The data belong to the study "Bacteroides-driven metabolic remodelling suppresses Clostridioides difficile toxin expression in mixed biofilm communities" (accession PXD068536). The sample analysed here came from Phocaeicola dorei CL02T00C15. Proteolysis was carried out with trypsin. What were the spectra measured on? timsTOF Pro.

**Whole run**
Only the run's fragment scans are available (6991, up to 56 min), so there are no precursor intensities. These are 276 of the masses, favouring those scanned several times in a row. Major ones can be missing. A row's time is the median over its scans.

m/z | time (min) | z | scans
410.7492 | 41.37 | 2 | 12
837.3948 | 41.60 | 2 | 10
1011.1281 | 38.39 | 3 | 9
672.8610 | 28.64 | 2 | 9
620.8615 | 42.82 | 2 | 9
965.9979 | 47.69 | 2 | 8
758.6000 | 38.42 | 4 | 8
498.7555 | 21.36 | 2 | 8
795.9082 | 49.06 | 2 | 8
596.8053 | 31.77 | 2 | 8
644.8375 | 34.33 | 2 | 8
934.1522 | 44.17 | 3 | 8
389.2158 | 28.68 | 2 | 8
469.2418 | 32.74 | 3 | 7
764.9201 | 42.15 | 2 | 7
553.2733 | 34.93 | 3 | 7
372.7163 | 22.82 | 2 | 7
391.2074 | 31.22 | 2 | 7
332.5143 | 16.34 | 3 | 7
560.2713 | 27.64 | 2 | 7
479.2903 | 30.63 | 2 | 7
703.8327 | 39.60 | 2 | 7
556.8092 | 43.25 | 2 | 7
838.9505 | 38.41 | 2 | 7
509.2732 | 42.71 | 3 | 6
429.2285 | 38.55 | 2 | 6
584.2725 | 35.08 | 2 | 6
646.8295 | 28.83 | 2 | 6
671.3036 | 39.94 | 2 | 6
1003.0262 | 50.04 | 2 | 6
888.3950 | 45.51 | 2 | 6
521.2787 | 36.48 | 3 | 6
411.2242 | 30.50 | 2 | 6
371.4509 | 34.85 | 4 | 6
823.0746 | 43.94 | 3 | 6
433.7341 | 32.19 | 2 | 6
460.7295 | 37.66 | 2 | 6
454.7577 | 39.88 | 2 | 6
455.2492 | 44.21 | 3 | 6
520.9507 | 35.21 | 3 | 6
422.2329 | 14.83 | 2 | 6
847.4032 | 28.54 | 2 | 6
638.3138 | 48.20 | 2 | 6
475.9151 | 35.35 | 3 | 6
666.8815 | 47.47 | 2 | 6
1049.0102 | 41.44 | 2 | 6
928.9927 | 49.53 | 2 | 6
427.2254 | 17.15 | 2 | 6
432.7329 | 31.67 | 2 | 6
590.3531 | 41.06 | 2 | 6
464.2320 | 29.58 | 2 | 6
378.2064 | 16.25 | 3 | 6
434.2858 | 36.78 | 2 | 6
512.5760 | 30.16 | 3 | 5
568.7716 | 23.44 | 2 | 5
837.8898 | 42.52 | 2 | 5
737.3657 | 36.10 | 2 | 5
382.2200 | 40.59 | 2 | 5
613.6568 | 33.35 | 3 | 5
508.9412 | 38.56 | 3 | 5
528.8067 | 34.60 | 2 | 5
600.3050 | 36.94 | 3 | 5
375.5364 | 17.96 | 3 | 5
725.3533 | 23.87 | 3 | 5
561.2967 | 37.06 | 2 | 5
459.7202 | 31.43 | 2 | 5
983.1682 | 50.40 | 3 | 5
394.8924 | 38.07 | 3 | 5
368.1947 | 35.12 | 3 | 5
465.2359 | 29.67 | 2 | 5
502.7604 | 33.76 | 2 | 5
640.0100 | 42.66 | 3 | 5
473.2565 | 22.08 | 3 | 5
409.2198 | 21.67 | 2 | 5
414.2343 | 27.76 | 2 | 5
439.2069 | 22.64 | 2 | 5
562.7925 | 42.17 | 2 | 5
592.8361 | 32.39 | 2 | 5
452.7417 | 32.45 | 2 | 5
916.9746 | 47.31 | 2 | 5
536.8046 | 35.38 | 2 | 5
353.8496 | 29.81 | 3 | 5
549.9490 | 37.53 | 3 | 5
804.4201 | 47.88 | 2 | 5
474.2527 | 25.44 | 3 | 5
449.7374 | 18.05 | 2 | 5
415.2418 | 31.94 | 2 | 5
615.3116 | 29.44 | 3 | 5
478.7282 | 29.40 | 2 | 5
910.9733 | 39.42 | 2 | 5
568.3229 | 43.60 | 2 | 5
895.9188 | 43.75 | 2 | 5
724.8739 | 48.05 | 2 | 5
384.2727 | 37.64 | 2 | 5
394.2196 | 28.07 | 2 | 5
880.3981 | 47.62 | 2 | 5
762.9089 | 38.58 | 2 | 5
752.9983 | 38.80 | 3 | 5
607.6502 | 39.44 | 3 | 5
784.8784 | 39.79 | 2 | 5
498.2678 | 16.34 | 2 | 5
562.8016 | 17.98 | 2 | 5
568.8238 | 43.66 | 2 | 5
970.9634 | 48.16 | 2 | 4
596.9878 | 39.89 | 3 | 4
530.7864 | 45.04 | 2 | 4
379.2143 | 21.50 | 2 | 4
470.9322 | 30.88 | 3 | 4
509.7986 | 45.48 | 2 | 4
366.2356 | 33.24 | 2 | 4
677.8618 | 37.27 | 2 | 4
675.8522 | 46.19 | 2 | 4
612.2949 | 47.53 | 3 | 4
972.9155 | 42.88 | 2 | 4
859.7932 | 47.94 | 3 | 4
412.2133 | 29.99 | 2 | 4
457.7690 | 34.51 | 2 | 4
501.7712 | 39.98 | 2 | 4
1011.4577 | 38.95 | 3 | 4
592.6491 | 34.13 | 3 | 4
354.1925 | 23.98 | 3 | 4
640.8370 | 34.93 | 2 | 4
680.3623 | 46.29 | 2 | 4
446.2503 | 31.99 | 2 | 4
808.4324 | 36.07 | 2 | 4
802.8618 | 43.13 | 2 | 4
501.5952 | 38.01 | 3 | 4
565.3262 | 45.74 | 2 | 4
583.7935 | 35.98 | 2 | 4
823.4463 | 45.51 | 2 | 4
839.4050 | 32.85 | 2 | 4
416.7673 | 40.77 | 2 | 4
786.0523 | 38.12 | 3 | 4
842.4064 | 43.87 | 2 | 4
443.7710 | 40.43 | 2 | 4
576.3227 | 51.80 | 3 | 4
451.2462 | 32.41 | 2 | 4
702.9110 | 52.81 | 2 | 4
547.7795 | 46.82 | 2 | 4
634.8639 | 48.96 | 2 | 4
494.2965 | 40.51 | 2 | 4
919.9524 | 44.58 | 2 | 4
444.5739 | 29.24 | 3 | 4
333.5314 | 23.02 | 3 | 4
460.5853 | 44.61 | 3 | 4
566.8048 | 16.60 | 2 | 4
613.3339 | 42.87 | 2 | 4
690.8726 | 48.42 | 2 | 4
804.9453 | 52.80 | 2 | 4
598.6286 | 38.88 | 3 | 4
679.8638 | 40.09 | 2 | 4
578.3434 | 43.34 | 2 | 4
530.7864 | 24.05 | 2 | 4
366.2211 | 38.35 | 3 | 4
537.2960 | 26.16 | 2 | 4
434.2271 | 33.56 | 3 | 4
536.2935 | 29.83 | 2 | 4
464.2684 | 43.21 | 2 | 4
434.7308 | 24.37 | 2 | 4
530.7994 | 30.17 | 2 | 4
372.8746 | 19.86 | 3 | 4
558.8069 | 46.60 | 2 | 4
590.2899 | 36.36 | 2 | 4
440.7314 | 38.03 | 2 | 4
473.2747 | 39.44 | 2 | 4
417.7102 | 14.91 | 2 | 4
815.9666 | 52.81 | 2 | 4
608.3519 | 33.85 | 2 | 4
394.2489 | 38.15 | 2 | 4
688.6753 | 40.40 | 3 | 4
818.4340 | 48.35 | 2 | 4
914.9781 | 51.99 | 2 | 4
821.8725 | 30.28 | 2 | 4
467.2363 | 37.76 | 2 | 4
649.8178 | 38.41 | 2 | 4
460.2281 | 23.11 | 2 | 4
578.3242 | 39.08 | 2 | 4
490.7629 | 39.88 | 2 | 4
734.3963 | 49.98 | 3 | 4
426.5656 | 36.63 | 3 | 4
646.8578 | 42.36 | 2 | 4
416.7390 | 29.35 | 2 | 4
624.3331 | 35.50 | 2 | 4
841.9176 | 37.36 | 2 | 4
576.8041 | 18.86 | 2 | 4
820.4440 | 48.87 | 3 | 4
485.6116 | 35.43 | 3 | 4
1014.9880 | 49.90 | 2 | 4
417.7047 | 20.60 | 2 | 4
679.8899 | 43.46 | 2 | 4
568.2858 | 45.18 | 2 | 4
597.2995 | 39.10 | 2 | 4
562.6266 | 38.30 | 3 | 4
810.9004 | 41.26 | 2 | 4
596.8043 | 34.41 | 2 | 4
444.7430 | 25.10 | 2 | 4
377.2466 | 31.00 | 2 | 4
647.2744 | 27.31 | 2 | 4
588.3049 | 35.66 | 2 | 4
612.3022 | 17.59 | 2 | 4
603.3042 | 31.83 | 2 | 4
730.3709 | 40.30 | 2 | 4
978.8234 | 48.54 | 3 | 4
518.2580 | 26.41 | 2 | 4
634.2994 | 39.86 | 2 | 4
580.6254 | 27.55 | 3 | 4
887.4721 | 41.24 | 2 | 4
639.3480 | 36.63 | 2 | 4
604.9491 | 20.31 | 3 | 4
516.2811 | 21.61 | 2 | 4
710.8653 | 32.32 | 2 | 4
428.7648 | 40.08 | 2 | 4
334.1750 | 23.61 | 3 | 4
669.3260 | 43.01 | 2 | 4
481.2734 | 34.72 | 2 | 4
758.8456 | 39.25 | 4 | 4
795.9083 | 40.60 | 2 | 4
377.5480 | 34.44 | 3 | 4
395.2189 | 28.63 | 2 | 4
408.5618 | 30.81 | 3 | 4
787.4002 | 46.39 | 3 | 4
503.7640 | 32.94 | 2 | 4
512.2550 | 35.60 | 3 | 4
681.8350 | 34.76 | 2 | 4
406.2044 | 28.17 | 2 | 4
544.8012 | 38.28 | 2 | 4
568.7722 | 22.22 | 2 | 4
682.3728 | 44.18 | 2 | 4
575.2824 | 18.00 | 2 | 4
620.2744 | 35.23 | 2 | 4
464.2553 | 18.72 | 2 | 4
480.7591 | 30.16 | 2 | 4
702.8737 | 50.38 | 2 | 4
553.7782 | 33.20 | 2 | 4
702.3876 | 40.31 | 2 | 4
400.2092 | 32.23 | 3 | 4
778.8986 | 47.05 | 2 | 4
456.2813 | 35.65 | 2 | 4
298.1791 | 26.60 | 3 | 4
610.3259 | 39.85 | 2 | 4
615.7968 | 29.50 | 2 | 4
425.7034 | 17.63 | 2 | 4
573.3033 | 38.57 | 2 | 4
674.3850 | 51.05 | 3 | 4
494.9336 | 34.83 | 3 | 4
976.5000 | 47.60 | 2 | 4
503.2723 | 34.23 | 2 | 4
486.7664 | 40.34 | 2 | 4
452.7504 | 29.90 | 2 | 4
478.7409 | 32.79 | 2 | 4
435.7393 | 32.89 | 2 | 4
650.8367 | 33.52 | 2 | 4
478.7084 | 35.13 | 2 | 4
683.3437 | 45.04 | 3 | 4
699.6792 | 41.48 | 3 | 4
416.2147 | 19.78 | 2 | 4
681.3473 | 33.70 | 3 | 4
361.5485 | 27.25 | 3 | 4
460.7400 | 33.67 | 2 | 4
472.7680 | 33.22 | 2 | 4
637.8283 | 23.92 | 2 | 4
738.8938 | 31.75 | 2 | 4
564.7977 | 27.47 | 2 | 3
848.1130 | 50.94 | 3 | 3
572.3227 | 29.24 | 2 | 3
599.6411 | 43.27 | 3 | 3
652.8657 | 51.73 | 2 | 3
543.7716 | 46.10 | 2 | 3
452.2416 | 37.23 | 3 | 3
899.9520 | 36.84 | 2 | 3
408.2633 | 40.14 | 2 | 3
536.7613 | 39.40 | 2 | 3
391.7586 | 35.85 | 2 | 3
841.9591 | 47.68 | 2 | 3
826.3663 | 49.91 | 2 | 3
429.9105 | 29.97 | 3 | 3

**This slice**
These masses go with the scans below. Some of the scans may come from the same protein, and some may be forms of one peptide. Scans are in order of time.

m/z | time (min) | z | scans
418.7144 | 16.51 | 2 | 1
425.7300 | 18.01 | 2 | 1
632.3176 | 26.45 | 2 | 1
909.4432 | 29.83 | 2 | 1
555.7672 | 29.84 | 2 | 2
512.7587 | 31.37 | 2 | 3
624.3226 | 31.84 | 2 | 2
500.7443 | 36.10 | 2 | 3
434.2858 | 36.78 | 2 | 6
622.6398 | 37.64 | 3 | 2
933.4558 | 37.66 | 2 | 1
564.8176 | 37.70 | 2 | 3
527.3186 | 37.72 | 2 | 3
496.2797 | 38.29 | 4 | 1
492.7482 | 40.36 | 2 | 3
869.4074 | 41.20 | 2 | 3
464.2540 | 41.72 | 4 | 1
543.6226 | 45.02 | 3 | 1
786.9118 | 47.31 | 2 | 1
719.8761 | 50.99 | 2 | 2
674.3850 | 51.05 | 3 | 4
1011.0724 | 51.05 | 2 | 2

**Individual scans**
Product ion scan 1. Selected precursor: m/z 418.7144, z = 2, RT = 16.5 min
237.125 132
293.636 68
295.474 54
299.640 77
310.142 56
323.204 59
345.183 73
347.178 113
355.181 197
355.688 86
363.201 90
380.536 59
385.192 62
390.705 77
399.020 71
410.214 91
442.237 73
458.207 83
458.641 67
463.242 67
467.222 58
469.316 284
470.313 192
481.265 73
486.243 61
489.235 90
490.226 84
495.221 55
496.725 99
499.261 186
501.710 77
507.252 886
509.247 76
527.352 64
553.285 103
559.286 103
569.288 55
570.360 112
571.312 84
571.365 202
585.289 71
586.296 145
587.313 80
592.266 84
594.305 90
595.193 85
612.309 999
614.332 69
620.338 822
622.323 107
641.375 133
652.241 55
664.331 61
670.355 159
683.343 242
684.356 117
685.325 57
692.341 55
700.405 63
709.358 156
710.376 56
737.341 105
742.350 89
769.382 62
Proposed sequence: SEISGSTR
Confidence in the match: 0.40
Competing matches: another sequence or form (prob. 0.60)
Matched peaks: y3-H2O+ = 345.183, y3+ = 363.201, y5-H2O+ = 489.235, y5-NH3+ = 490.226, y5+ = 507.252, y6+ = 620.338

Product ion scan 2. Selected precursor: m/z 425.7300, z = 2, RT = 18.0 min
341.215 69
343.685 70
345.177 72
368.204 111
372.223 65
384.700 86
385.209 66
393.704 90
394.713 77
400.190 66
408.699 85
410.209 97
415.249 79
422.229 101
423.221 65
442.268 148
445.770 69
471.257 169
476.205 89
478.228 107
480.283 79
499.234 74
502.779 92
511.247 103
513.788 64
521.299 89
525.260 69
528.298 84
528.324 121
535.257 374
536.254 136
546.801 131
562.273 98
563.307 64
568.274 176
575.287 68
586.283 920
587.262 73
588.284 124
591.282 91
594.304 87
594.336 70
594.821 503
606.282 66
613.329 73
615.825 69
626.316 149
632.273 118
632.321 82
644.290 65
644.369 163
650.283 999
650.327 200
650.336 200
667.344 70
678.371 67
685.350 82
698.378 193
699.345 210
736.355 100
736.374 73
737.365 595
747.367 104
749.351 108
Proposed sequence: LSEVSTSK
Confidence in the match: 0.90
Matched peaks: y4+ = 422.229, y5+ = 521.299, y6-H2O+ = 632.321, y6+ = 650.336, y7+ = 737.365

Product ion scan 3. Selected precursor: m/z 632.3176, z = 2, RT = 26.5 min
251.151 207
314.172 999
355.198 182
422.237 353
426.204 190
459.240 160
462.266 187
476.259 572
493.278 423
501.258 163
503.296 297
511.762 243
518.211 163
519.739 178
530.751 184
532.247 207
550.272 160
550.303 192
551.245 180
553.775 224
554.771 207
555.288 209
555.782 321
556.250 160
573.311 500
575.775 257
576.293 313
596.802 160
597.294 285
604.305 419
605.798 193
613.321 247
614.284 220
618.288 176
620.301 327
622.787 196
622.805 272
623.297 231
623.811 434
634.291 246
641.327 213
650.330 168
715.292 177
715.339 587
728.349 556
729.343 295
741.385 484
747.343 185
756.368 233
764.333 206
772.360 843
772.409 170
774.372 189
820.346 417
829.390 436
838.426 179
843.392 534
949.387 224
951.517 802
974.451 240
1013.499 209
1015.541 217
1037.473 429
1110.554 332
Proposed sequence: IIGDNTM(+15.99)GVTAR
Confidence in the match: 0.90
Matched peaks: y5+ = 503.296, y11++ = 575.775, b6-NH3+ = 597.294, parent-NH3++ = 623.811, y6+ = 650.330, y10+ = 1037.473

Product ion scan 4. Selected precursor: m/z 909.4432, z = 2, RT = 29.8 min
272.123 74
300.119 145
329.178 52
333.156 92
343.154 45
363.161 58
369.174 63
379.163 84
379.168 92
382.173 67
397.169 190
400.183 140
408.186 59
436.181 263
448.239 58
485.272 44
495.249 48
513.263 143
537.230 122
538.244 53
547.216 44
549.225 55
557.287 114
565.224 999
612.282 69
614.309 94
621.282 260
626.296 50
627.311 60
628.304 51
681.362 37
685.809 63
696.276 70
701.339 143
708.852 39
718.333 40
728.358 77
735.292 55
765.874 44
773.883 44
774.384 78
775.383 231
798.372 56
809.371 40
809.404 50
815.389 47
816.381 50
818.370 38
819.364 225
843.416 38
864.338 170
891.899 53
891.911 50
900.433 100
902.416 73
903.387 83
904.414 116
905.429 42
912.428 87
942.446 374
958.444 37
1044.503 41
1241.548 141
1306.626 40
Proposed sequence: EAAAGINTSVEPTETEAK
Confidence in the match: 0.99
Matched peaks: b3+ = 272.123, y3-H2O+ = 329.178, b5-H2O+ = 382.173, b5+ = 400.183, y4+ = 448.239, a6+ = 485.272, b6-H2O+ = 495.249, b6+ = 513.263, b7+ = 627.311, y13-NH3++ = 701.339, b8+ = 728.358, y15++ = 773.883, y15++ isotope = 774.384, y7+ = 775.383, b9-NH3+ = 798.372, y16++ = 809.404, b9+ = 815.389, parent-H2O++ = 900.433, y8+ = 904.414

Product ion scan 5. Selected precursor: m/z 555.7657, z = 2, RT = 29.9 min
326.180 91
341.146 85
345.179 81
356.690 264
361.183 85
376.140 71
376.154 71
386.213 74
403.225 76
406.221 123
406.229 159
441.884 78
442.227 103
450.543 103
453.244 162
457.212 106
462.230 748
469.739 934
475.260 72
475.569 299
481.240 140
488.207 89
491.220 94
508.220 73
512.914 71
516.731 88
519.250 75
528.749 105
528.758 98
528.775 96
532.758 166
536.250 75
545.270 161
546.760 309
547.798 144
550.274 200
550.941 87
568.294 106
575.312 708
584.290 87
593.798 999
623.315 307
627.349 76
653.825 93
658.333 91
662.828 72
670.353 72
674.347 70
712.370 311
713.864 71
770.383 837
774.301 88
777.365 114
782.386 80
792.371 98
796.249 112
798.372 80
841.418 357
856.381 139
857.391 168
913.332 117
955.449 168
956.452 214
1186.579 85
Proposed sequence: GDPAFGYNAAK
Confidence in the match: 0.99
Matched peaks: b4+ = 341.146, y4+ = 403.225, y9++ = 469.739, b5+ = 488.207, int PAFGY = 536.250, parent-H2O++ = 546.760, y6+ = 623.315, y7+ = 770.383, y8+ = 841.418

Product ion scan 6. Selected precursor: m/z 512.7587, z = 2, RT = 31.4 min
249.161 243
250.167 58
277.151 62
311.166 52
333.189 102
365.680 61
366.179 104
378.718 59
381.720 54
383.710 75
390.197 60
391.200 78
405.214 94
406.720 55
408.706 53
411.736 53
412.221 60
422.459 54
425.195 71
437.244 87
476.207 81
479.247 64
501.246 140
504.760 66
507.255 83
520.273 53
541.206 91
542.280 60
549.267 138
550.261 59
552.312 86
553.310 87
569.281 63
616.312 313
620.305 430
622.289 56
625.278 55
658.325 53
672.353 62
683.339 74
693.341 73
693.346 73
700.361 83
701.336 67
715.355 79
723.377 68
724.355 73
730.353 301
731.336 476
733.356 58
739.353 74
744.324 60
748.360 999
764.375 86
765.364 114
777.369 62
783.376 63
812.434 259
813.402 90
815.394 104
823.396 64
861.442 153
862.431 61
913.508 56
Proposed sequence: YIQASEWK
Confidence in the match: 0.99
Matched peaks: a2+ = 249.161, b2+ = 277.151, y2+ = 333.189, y6-H2O++ = 365.680, y6-NH3++ = 366.179, b3+ = 405.214, y4+ = 549.267, y5+ = 620.305, y6-H2O+ = 730.353, y6-NH3+ = 731.336, y6+ = 748.360, y7+ = 861.442

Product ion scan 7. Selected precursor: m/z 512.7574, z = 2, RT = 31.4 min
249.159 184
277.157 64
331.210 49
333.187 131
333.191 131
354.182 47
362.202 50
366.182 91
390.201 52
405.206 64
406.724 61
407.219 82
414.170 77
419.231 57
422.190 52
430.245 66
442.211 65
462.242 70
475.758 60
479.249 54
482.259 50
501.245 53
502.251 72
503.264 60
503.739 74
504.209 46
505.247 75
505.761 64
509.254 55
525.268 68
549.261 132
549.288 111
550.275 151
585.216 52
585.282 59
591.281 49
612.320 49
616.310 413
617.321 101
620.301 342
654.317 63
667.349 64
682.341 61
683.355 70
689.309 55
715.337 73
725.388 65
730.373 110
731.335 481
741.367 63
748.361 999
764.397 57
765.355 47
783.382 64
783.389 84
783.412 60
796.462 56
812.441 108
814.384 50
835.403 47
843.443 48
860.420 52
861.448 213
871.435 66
Same precursor as scan 6 and at about the same time. Recurring here: that scan's b2+, b3+, y2+, y4+, y5+, y6+ and y7+.
Proposed sequence: YIQASEWK
Confidence in the match: 0.99
Matched peaks: a2+ = 249.159, b2+ = 277.157, y2+ = 333.191, b3+ = 405.206, y3+ = 462.242, y4+ = 549.261, y5+ = 620.301, y6-NH3+ = 731.335, y6+ = 748.361, y7-H2O+ = 843.443, y7+ = 861.448

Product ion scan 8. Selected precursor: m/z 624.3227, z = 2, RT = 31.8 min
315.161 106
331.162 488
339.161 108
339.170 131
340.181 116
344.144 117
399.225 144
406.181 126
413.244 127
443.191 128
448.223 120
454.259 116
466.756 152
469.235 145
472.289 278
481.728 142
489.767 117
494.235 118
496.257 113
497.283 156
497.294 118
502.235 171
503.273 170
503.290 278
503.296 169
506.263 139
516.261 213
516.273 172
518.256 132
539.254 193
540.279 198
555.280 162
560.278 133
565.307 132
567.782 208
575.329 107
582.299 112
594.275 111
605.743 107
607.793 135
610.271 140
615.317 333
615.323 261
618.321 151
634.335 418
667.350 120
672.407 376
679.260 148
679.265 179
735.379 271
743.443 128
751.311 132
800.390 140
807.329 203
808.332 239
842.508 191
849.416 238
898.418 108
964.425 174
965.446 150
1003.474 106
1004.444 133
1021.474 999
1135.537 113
Against scan 3, the neutral mass is about 15.99 Da lighter. Recurring here: scan 3's y5+. Shifted by that mass, divided by the ion's charge: scan 3's y6+ to 634.335, y10+ to 1021.474, y11++ to 567.782.
Proposed sequence: IIGDNTMGVTAR
Confidence in the match: 0.99
Matched peaks: b4+ = 399.225, y10-H2O++ = 502.235, y5+ = 503.296, y11++ = 567.782, parent-H2O++ = 615.317, y6+ = 634.335, y7+ = 735.379, y8+ = 849.416, y10-H2O+ = 1003.474, y10-NH3+ = 1004.444, y10+ = 1021.474

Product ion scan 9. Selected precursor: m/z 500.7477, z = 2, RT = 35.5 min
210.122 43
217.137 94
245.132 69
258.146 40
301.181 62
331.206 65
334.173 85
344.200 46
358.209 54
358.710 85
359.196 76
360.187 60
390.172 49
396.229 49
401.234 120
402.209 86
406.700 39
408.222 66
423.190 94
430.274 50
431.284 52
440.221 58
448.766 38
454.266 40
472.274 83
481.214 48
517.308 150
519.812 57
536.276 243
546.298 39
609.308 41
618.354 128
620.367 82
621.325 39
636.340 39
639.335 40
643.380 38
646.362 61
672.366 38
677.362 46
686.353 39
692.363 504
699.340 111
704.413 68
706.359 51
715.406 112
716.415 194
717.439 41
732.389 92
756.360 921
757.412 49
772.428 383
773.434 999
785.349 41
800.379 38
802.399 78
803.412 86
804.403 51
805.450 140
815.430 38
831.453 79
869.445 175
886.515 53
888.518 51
Proposed sequence: MLGYLM(+15.99)EK
Confidence in the match: 0.99
Matched peaks: a2+ = 217.137, b2+ = 245.132, y2-H2O+ = 258.146, int LM(+15.99)E = 390.172, y3+ = 423.190, y4-CH4SO+ = 472.274, int GYLM(+15.99) = 481.214, y4+ = 536.276, y6-CH4SO+ = 692.363, y5+ = 699.340, y6+ = 756.360, y7-CH4SO+ = 805.450, y7+ = 869.445

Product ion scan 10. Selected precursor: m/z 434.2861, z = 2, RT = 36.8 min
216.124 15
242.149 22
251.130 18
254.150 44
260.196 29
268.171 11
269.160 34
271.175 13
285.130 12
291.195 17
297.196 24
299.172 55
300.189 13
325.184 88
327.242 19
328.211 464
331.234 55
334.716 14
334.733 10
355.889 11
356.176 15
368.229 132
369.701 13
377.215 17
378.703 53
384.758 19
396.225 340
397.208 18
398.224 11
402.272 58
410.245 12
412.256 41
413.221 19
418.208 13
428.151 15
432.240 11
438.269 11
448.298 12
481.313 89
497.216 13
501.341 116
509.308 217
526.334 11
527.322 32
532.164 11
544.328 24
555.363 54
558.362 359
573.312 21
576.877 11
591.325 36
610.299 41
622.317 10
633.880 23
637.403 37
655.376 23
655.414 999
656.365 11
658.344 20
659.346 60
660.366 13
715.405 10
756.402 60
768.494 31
Proposed sequence: VLPGVAAIK
Confidence in the match: 0.99
Matched peaks: int VAA = 242.149, int PGV = 254.150, y2+ = 260.196, y6-NH3++ = 271.175, int GVAA = 299.172, y7++ = 328.211, y3+ = 331.234, y8++ = 384.758, int PGVAA = 396.225, y4+ = 402.272, y5+ = 501.341, int PGVAAI = 509.308, y6+ = 558.362, y7+ = 655.414, y8+ = 768.494

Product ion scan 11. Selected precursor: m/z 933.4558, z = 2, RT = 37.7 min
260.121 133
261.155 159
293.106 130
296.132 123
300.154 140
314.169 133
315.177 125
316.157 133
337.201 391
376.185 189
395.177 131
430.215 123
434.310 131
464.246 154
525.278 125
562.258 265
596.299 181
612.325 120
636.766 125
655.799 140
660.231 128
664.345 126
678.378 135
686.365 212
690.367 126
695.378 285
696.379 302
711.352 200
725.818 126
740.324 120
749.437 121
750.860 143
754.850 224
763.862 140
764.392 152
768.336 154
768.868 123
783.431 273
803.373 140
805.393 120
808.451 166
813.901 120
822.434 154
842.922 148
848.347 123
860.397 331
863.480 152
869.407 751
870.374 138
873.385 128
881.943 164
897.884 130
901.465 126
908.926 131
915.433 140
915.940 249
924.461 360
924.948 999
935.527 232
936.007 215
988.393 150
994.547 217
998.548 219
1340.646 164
Proposed sequence: KHASTAVIADYFDADNK
Confidence in the match: 0.99
Matched peaks: y2+ = 261.155, int IAD = 300.154, b3+ = 337.201, y3+ = 376.185, b5+ = 525.278, b7+ = 695.378, b15++ = 803.373, b8+ = 808.451, b16++ = 860.397, y16++ = 869.407, parent-H2O++ = 924.461, parent-NH3++ = 924.948, b10+ = 994.547

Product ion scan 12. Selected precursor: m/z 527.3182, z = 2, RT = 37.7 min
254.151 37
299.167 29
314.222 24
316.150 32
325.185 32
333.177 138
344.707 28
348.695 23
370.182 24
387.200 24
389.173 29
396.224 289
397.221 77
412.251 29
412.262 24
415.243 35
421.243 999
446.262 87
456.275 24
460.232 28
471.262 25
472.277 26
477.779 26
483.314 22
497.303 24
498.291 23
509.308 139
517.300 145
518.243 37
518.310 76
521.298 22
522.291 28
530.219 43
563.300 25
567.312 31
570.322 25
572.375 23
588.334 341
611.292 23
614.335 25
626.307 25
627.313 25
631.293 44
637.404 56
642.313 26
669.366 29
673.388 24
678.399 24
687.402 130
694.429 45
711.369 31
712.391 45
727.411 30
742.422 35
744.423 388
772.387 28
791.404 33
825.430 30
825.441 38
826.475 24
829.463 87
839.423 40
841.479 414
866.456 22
Compared with scan 10, this peptide measures about 186.06 Da heavier. Moved by the same mass: that scan's y2+ to 446.262 (y4+ here), y3+ to 517.300 (y5+ here), y4+ to 588.334 (y6+ here), y5+ to 687.402 (y7+ here), y6+ to 744.423 (y8+ here).
Proposed sequence: VLPGVAAIKGE
Confidence in the match: 0.99
Matched peaks: int PGV = 254.151, y3-NH3+ = 316.150, int PGVA = 325.185, y3+ = 333.177, int PGVAA = 396.224, y9++ = 421.243, y4+ = 446.262, y10++ = 477.779, int PGVAAI = 509.308, y5+ = 517.300, parent-H2O++ = 518.310, y6-H2O+ = 570.322, y6+ = 588.334, y7+ = 687.402, y8-NH3+ = 727.411, y8+ = 744.423, y9+ = 841.479

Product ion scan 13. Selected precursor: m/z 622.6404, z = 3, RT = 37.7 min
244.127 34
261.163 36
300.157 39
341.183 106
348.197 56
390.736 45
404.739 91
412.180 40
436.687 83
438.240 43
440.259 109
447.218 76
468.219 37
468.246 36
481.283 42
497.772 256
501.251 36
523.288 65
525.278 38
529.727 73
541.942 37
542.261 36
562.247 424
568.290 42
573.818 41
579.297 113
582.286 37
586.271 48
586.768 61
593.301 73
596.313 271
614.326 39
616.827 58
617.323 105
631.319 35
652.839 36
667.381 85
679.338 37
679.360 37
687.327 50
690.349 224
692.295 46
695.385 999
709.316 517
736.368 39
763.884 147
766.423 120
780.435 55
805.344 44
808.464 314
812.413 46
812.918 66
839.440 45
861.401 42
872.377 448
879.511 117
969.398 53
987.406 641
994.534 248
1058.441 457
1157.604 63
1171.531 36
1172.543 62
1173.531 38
The same neutral mass as scan 11, at another charge and at about the same time. Shared peaks include scan 11's b5+, b7+, b8+ and b10+.
Proposed sequence: KHASTAVIADYFDADNK
Confidence in the match: 0.99
Matched peaks: y2-NH3+ = 244.127, int IAD = 300.157, b7++ = 348.197, b8++ = 404.739, y7++ = 436.687, b9++ = 440.259, y4+ = 447.218, b10++ = 497.772, b5+ = 525.278, y9++ = 529.727, y5+ = 562.247, b11++ = 579.297, y10++ = 586.271, y10++ isotope = 586.768, b6+ = 596.313, b12++ = 652.839, y6-NH3+ = 692.295, b7+ = 695.385, y6+ = 709.316, b8+ = 808.464, y7+ = 872.377, b9+ = 879.511, y8-H2O+ = 969.398, y8+ = 987.406, b10+ = 994.534, y9+ = 1058.441, b11+ = 1157.604, y10+ = 1171.531

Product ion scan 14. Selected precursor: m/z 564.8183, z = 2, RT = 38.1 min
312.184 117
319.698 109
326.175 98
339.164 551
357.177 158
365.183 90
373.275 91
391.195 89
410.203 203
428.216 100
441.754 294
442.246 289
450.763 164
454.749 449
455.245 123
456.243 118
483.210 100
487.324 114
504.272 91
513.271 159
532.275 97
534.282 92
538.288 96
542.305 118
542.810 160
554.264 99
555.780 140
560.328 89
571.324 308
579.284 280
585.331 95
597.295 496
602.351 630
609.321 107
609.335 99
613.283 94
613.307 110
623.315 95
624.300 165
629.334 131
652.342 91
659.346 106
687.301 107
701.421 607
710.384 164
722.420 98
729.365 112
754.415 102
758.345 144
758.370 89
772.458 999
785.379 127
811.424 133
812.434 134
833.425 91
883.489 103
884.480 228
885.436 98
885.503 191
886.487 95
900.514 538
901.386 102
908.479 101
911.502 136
Proposed sequence: EVQAVDNILK
Confidence in the match: 0.99
Matched peaks: b3-H2O+ = 339.164, b3+ = 357.177, b4-H2O+ = 410.203, b4+ = 428.216, y8-H2O++ = 441.754, y8-NH3++ = 442.246, y8++ = 450.763, int DNIL = 456.243, y4+ = 487.324, y5-NH3+ = 585.331, y5+ = 602.351, b6-H2O+ = 624.300, y6+ = 701.421, y7+ = 772.458, y8-NH3+ = 883.489, y8+ = 900.514

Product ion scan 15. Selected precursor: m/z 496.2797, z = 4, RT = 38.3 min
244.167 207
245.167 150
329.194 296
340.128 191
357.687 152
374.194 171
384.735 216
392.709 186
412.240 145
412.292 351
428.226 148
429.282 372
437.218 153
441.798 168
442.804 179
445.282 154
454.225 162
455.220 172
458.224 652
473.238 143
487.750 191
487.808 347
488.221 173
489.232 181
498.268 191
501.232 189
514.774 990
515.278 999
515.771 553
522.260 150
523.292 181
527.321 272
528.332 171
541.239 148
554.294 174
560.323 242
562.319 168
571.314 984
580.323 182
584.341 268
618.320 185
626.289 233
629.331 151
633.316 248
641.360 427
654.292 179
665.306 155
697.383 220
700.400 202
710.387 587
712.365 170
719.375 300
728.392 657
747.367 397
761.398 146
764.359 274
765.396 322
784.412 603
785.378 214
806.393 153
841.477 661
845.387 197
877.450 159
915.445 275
Proposed sequence: KVLADGGSLIIMSHMGKPK
Confidence in the match: 0.99
Matched peaks: y2+ = 244.167, y7++ = 392.709, b9-H2O++ = 412.240, b4+ = 412.292, y4+ = 429.282, int HMGK = 454.225, y8++ = 458.224, y9++ = 514.774, y9++ isotope = 515.278, b5+ = 527.321, y5+ = 560.323, y10++ = 571.314, b17+++ = 580.323, b6+ = 584.341, b7+ = 641.360, y6+ = 697.383, a8+ = 700.400, b8-H2O+ = 710.387, b8+ = 728.392, y7+ = 784.412, b9+ = 841.477, y8+ = 915.445

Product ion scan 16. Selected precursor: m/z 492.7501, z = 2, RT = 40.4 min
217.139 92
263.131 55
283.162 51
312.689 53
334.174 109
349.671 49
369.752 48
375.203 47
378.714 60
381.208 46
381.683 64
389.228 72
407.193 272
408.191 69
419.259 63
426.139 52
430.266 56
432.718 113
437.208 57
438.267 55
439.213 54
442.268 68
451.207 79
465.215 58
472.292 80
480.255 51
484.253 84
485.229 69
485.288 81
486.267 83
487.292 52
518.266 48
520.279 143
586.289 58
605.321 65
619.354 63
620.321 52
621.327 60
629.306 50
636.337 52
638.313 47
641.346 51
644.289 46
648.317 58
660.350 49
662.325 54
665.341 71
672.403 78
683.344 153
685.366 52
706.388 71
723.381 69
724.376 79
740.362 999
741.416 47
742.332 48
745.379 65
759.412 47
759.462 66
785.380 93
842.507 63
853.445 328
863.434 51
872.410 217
Compared with scan 9, the neutral mass is about 16.00 Da lighter. Moved by the same mass: scan 9's y3+ to 407.193, y4+ to 520.279, y5+ to 683.344, y6+ to 740.362, y7+ to 853.445.
Proposed sequence: MLGYLMEK
Confidence in the match: 0.99
Matched peaks: int LGY = 334.174, y3+ = 407.193, int YLM = 408.191, b4+ = 465.215, y4+ = 520.279, y5+ = 683.344, y6+ = 740.362, y7+ = 853.445

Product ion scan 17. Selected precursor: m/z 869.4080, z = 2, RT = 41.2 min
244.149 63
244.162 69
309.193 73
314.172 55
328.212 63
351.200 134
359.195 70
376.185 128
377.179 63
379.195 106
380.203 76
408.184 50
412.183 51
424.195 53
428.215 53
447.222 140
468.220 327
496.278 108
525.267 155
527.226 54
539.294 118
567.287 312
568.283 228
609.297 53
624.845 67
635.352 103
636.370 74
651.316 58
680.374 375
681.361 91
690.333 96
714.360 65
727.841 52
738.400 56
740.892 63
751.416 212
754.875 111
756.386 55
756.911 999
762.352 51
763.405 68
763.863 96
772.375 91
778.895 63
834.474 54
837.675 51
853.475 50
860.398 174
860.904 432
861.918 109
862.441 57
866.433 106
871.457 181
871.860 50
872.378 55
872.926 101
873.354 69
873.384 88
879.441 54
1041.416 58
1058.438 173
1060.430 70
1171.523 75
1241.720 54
Relative to scan 11, the neutral mass is about 128.10 Da lighter. Recurring here: scan 11's y3+. Shifted by that mass: scan 11's b7+ to 567.287 (b6+ here), b10+ to 866.433 (b9+ here).
Proposed sequence: HASTAVIADYFDADNK
Confidence in the match: 0.90
Matched peaks: int STAV = 359.195, y3+ = 376.185, y4+ = 447.222, b5+ = 468.220, a6+ = 539.294, b6+ = 567.287, b7+ = 680.374, b8+ = 751.416, parent-H2O++ = 860.398, parent-NH3++ = 860.904, b9+ = 866.433, y7+ = 872.378, y9-NH3+ = 1041.416, y9+ = 1058.438, y10+ = 1171.523

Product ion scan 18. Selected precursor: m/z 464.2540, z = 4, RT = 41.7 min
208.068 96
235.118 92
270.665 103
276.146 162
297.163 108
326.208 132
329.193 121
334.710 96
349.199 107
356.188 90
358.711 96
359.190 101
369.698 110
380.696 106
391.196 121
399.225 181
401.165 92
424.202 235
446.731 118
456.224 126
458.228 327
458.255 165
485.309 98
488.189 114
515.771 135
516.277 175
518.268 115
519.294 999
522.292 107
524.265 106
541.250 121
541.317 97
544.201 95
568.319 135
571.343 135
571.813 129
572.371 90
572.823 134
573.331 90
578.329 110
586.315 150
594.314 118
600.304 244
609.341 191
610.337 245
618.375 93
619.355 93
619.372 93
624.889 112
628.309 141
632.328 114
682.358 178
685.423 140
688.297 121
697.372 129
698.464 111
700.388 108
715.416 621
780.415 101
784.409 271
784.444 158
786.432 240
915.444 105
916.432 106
Relative to scan 15, this peptide measures about 128.10 Da lighter. The peaks in common include scan 15's y6+, y7+, y8+ and y8++. Moved by the same mass: that scan's b5+ to 399.225 (b4+ here), b8+ to 600.304 (b7+ here).
Proposed sequence: VLADGGSLIIMSHMGKPK
Confidence in the match: 0.90
Matched peaks: y6++ = 349.199, b4+ = 399.225, y8++ = 458.228, y15+++ = 524.265, b7+ = 600.304, y11-NH3++ = 619.355, y6+ = 697.372, y7+ = 784.409, y8+ = 915.444

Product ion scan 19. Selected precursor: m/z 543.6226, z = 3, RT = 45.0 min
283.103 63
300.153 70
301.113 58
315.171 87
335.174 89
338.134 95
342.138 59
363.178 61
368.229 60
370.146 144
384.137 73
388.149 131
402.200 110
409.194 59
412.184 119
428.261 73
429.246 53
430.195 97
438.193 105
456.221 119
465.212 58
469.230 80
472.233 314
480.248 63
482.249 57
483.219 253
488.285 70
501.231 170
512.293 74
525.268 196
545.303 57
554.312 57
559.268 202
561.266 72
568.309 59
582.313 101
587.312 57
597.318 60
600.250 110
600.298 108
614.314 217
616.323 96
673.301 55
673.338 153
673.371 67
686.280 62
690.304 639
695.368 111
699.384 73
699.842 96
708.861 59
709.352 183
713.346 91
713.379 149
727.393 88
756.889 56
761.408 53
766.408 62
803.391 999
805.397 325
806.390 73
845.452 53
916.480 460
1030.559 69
Compared with scan 18, this peptide measures about 225.14 Da lighter. Recurring here: scan 18's b7+. Shifted by that mass: that scan's y6+ to 472.233 (y4+ here), y7+ to 559.268 (y5+ here), y8+ to 690.304 (y6+ here).
Proposed sequence: VLADGGSLIIMSHMGK
Confidence in the match: 0.99
Matched peaks: int ADGG = 301.113, y3+ = 335.174, y7++ = 402.200, y4+ = 472.233, y5+ = 559.268, y11++ = 587.312, b7+ = 600.298, y13++ = 673.338, y6+ = 690.304, b8-H2O+ = 695.368, y14-H2O++ = 699.842, y14++ = 708.861, b8+ = 713.379, y15-NH3++ = 756.889, y7+ = 803.391, y8+ = 916.480

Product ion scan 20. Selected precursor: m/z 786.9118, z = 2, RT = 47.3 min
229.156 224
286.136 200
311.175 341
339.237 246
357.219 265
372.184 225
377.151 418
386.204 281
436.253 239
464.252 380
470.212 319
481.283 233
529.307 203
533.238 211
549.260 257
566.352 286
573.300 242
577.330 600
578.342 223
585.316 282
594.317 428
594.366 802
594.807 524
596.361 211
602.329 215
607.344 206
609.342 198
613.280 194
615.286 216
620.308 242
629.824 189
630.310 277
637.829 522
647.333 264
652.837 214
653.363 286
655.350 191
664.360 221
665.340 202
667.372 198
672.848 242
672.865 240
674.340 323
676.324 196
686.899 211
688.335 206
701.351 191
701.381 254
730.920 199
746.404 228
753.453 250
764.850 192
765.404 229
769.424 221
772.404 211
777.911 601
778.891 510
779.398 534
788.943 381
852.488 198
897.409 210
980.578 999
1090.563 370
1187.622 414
Proposed sequence: QGLSPFQNVLDAQR
Confidence in the match: 0.90
Matched peaks: b4+ = 386.204, y10-H2O++ = 585.316, y10++ = 594.317, y5+ = 602.329, y11++ = 637.829, parent-H2O++ = 777.911, y9+ = 1090.563, y10+ = 1187.622

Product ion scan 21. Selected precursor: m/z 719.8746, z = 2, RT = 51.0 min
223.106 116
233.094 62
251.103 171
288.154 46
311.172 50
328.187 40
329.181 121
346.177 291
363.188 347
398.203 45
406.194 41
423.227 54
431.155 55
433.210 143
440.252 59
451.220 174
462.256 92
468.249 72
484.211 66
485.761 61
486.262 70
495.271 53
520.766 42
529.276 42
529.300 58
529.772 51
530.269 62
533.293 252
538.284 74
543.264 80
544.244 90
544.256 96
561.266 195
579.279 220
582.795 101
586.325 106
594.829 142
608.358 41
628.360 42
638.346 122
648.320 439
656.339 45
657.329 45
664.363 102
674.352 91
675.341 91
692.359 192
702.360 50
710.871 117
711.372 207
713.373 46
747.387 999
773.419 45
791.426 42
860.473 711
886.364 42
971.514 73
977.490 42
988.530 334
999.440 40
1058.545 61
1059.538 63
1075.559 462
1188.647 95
Proposed sequence: YSLSQIVDAVSEK
Confidence in the match: 0.99
Matched peaks: a2+ = 223.106, b2-H2O+ = 233.094, b2+ = 251.103, int SLS = 288.154, int LSQ-H2O = 311.172, int IVD = 328.187, int LSQ = 329.181, b3-H2O+ = 346.177, y3+ = 363.188, a4+ = 423.227, b4-H2O+ = 433.210, b4+ = 451.220, y4+ = 462.256, y9-H2O++ = 485.761, y9-NH3++ = 486.262, y10-H2O++ = 529.276, y10-NH3++ = 529.772, y10-NH3++ isotope = 530.269, y5+ = 533.293, y10++ = 538.284, b5-H2O+ = 561.266, b5+ = 579.279, y11++ = 594.829, y12++ = 638.346, y6+ = 648.320, a6+ = 664.363, b6-H2O+ = 674.352, b6-NH3+ = 675.341, b6+ = 692.359, parent-H2O++ = 710.871, y7+ = 747.387, b7-H2O+ = 773.419, b7+ = 791.426, y8+ = 860.473, y9-NH3+ = 971.514, b9+ = 977.490, y9+ = 988.530, b10-H2O+ = 1058.545, b10-NH3+ = 1059.538, y10+ = 1075.559, y11+ = 1188.647

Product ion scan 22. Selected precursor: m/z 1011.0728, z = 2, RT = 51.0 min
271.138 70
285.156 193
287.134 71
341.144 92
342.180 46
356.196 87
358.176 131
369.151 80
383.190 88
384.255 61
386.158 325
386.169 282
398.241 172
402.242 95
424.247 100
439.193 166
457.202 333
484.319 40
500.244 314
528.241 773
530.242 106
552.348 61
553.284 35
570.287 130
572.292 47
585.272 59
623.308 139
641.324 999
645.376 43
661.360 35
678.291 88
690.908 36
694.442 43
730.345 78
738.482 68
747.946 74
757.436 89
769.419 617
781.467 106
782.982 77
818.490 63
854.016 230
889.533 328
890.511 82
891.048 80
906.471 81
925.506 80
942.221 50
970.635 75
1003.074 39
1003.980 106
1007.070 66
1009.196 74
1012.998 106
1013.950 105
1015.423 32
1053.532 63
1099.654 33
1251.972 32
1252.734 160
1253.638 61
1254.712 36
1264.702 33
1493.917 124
Proposed sequence: AGDAAAALKPGEVLLLENLR
Confidence in the match: 0.90
Matched peaks: int AAAA = 285.156, int PGEV = 383.190, b5+ = 386.169, y3+ = 402.242, b6-H2O+ = 439.193, b6+ = 457.202, a7+ = 500.244, b7+ = 528.241, b8-H2O+ = 623.308, b8+ = 641.324, y12++ = 690.908, b9+ = 769.419, y14++ = 782.982, y15++ = 818.490, y16++ = 854.016, y17++ = 889.533, b11-NH3+ = 906.471, y11+ = 1252.734, b14+ = 1264.702, y13+ = 1493.917

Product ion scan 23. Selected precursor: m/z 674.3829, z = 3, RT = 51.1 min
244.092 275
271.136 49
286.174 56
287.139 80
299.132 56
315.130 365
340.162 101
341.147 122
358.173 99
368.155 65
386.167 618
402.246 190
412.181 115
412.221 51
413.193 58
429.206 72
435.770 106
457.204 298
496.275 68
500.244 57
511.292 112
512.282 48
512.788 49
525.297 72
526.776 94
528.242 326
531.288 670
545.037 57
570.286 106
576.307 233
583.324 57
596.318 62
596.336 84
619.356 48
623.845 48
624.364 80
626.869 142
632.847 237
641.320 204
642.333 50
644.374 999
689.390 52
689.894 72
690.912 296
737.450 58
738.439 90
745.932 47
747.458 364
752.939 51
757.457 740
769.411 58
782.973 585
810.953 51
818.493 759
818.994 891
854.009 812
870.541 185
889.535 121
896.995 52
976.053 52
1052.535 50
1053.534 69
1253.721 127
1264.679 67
The same neutral mass as scan 22, in a different charge state and at about the same time. Shared peaks include that scan's b9+, b14+, y3+, y12++, y14++, y15++, y16++ and y17++.
Proposed sequence: AGDAAAALKPGEVLLLENLR
Confidence in the match: 0.99
Matched peaks: b3+ = 244.092, b4+ = 315.130, a5+ = 358.173, b5-H2O+ = 368.155, b5+ = 386.167, y3+ = 402.246, int KPGE = 412.221, y7++ = 435.770, b6+ = 457.204, int PGEVL = 496.275, a7+ = 500.244, b12++ = 526.776, b7+ = 528.242, y4+ = 531.288, b13++ = 576.307, b14-H2O++ = 623.845, y11++ = 626.869, b14++ = 632.847, b8+ = 641.320, y5+ = 644.374, b15++ = 689.390, b15++ isotope = 689.894, y12++ = 690.912, b16++ = 745.932, y13++ = 747.458, y6+ = 757.457, b9+ = 769.411, y14++ = 782.973, y15++ = 818.493, y15++ isotope = 818.994, y16++ = 854.009, y7+ = 870.541, y17++ = 889.535, b12+ = 1052.535, b14+ = 1264.679

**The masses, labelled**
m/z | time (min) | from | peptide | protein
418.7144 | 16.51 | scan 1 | SEISGSTR (only a guess) | rplD, if the peptide is right
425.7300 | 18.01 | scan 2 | LSEVSTSK | SusD/RagB family nutrient-binding outer membrane lipoprotein (A0A076IYF5)
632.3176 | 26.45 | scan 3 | IIGDNTM(+15.99)GVTAR | SusD/RagB family nutrient-binding outer membrane lipoprotein (A0A076IYF5)
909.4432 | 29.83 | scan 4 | EAAAGINTSVEPTETEAK | SusD/RagB family nutrient-binding outer membrane lipoprotein (A0A076IYF5)
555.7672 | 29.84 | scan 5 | GDPAFGYNAAK | SusD/RagB family nutrient-binding outer membrane lipoprotein (A0A076IYF5)
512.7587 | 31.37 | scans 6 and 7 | YIQASEWK | SusD/RagB family nutrient-binding outer membrane lipoprotein (A0A076IYF5)
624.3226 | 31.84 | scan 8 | IIGDNTMGVTAR | SusD/RagB family nutrient-binding outer membrane lipoprotein (A0A076IYF5)
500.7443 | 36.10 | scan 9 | MLGYLM(+15.99)EK | pgk
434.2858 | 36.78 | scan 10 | VLPGVAAIK | pgk
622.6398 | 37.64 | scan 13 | KHASTAVIADYFDADNK | pgk
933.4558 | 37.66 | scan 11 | KHASTAVIADYFDADNK | pgk
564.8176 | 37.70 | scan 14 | EVQAVDNILK | pgk
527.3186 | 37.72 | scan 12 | VLPGVAAIKGE | pgk
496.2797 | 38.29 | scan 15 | KVLADGGSLIIMSHMGKPK | pgk
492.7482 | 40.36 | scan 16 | MLGYLMEK | pgk
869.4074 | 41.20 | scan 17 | HASTAVIADYFDADNK | pgk
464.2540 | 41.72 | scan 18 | VLADGGSLIIMSHMGKPK | pgk
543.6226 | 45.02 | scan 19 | VLADGGSLIIMSHMGK | pgk
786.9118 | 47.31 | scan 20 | QGLSPFQNVLDAQR | TolC family protein (A0A412Z0Q1)
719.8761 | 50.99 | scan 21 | YSLSQIVDAVSEK | pgk
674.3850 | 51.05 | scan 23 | AGDAAAALKPGEVLLLENLR | pgk
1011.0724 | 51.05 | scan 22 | AGDAAAALKPGEVLLLENLR | pgk

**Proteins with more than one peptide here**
- Scans 2, 3, 4, 5, 6, 7 and 8: 5 peptides of SusD/RagB family nutrient-binding outer membrane lipoprotein (CE91St7_06580, A0A076IYF5). These scans cover residues 76-87, 181-209, 225-232 and 595-602 of its 651 residues.
- Scans 9, 10, 11, 12, 13, 14, 15, 16, 17, 18, 19, 21, 22 and 23: 11 peptides of Phosphoglycerate kinase (pgk, A0A076J553). These scans cover residues 45-63, 70-82, 96-115, 170-204 and 407-417 of its 417 residues.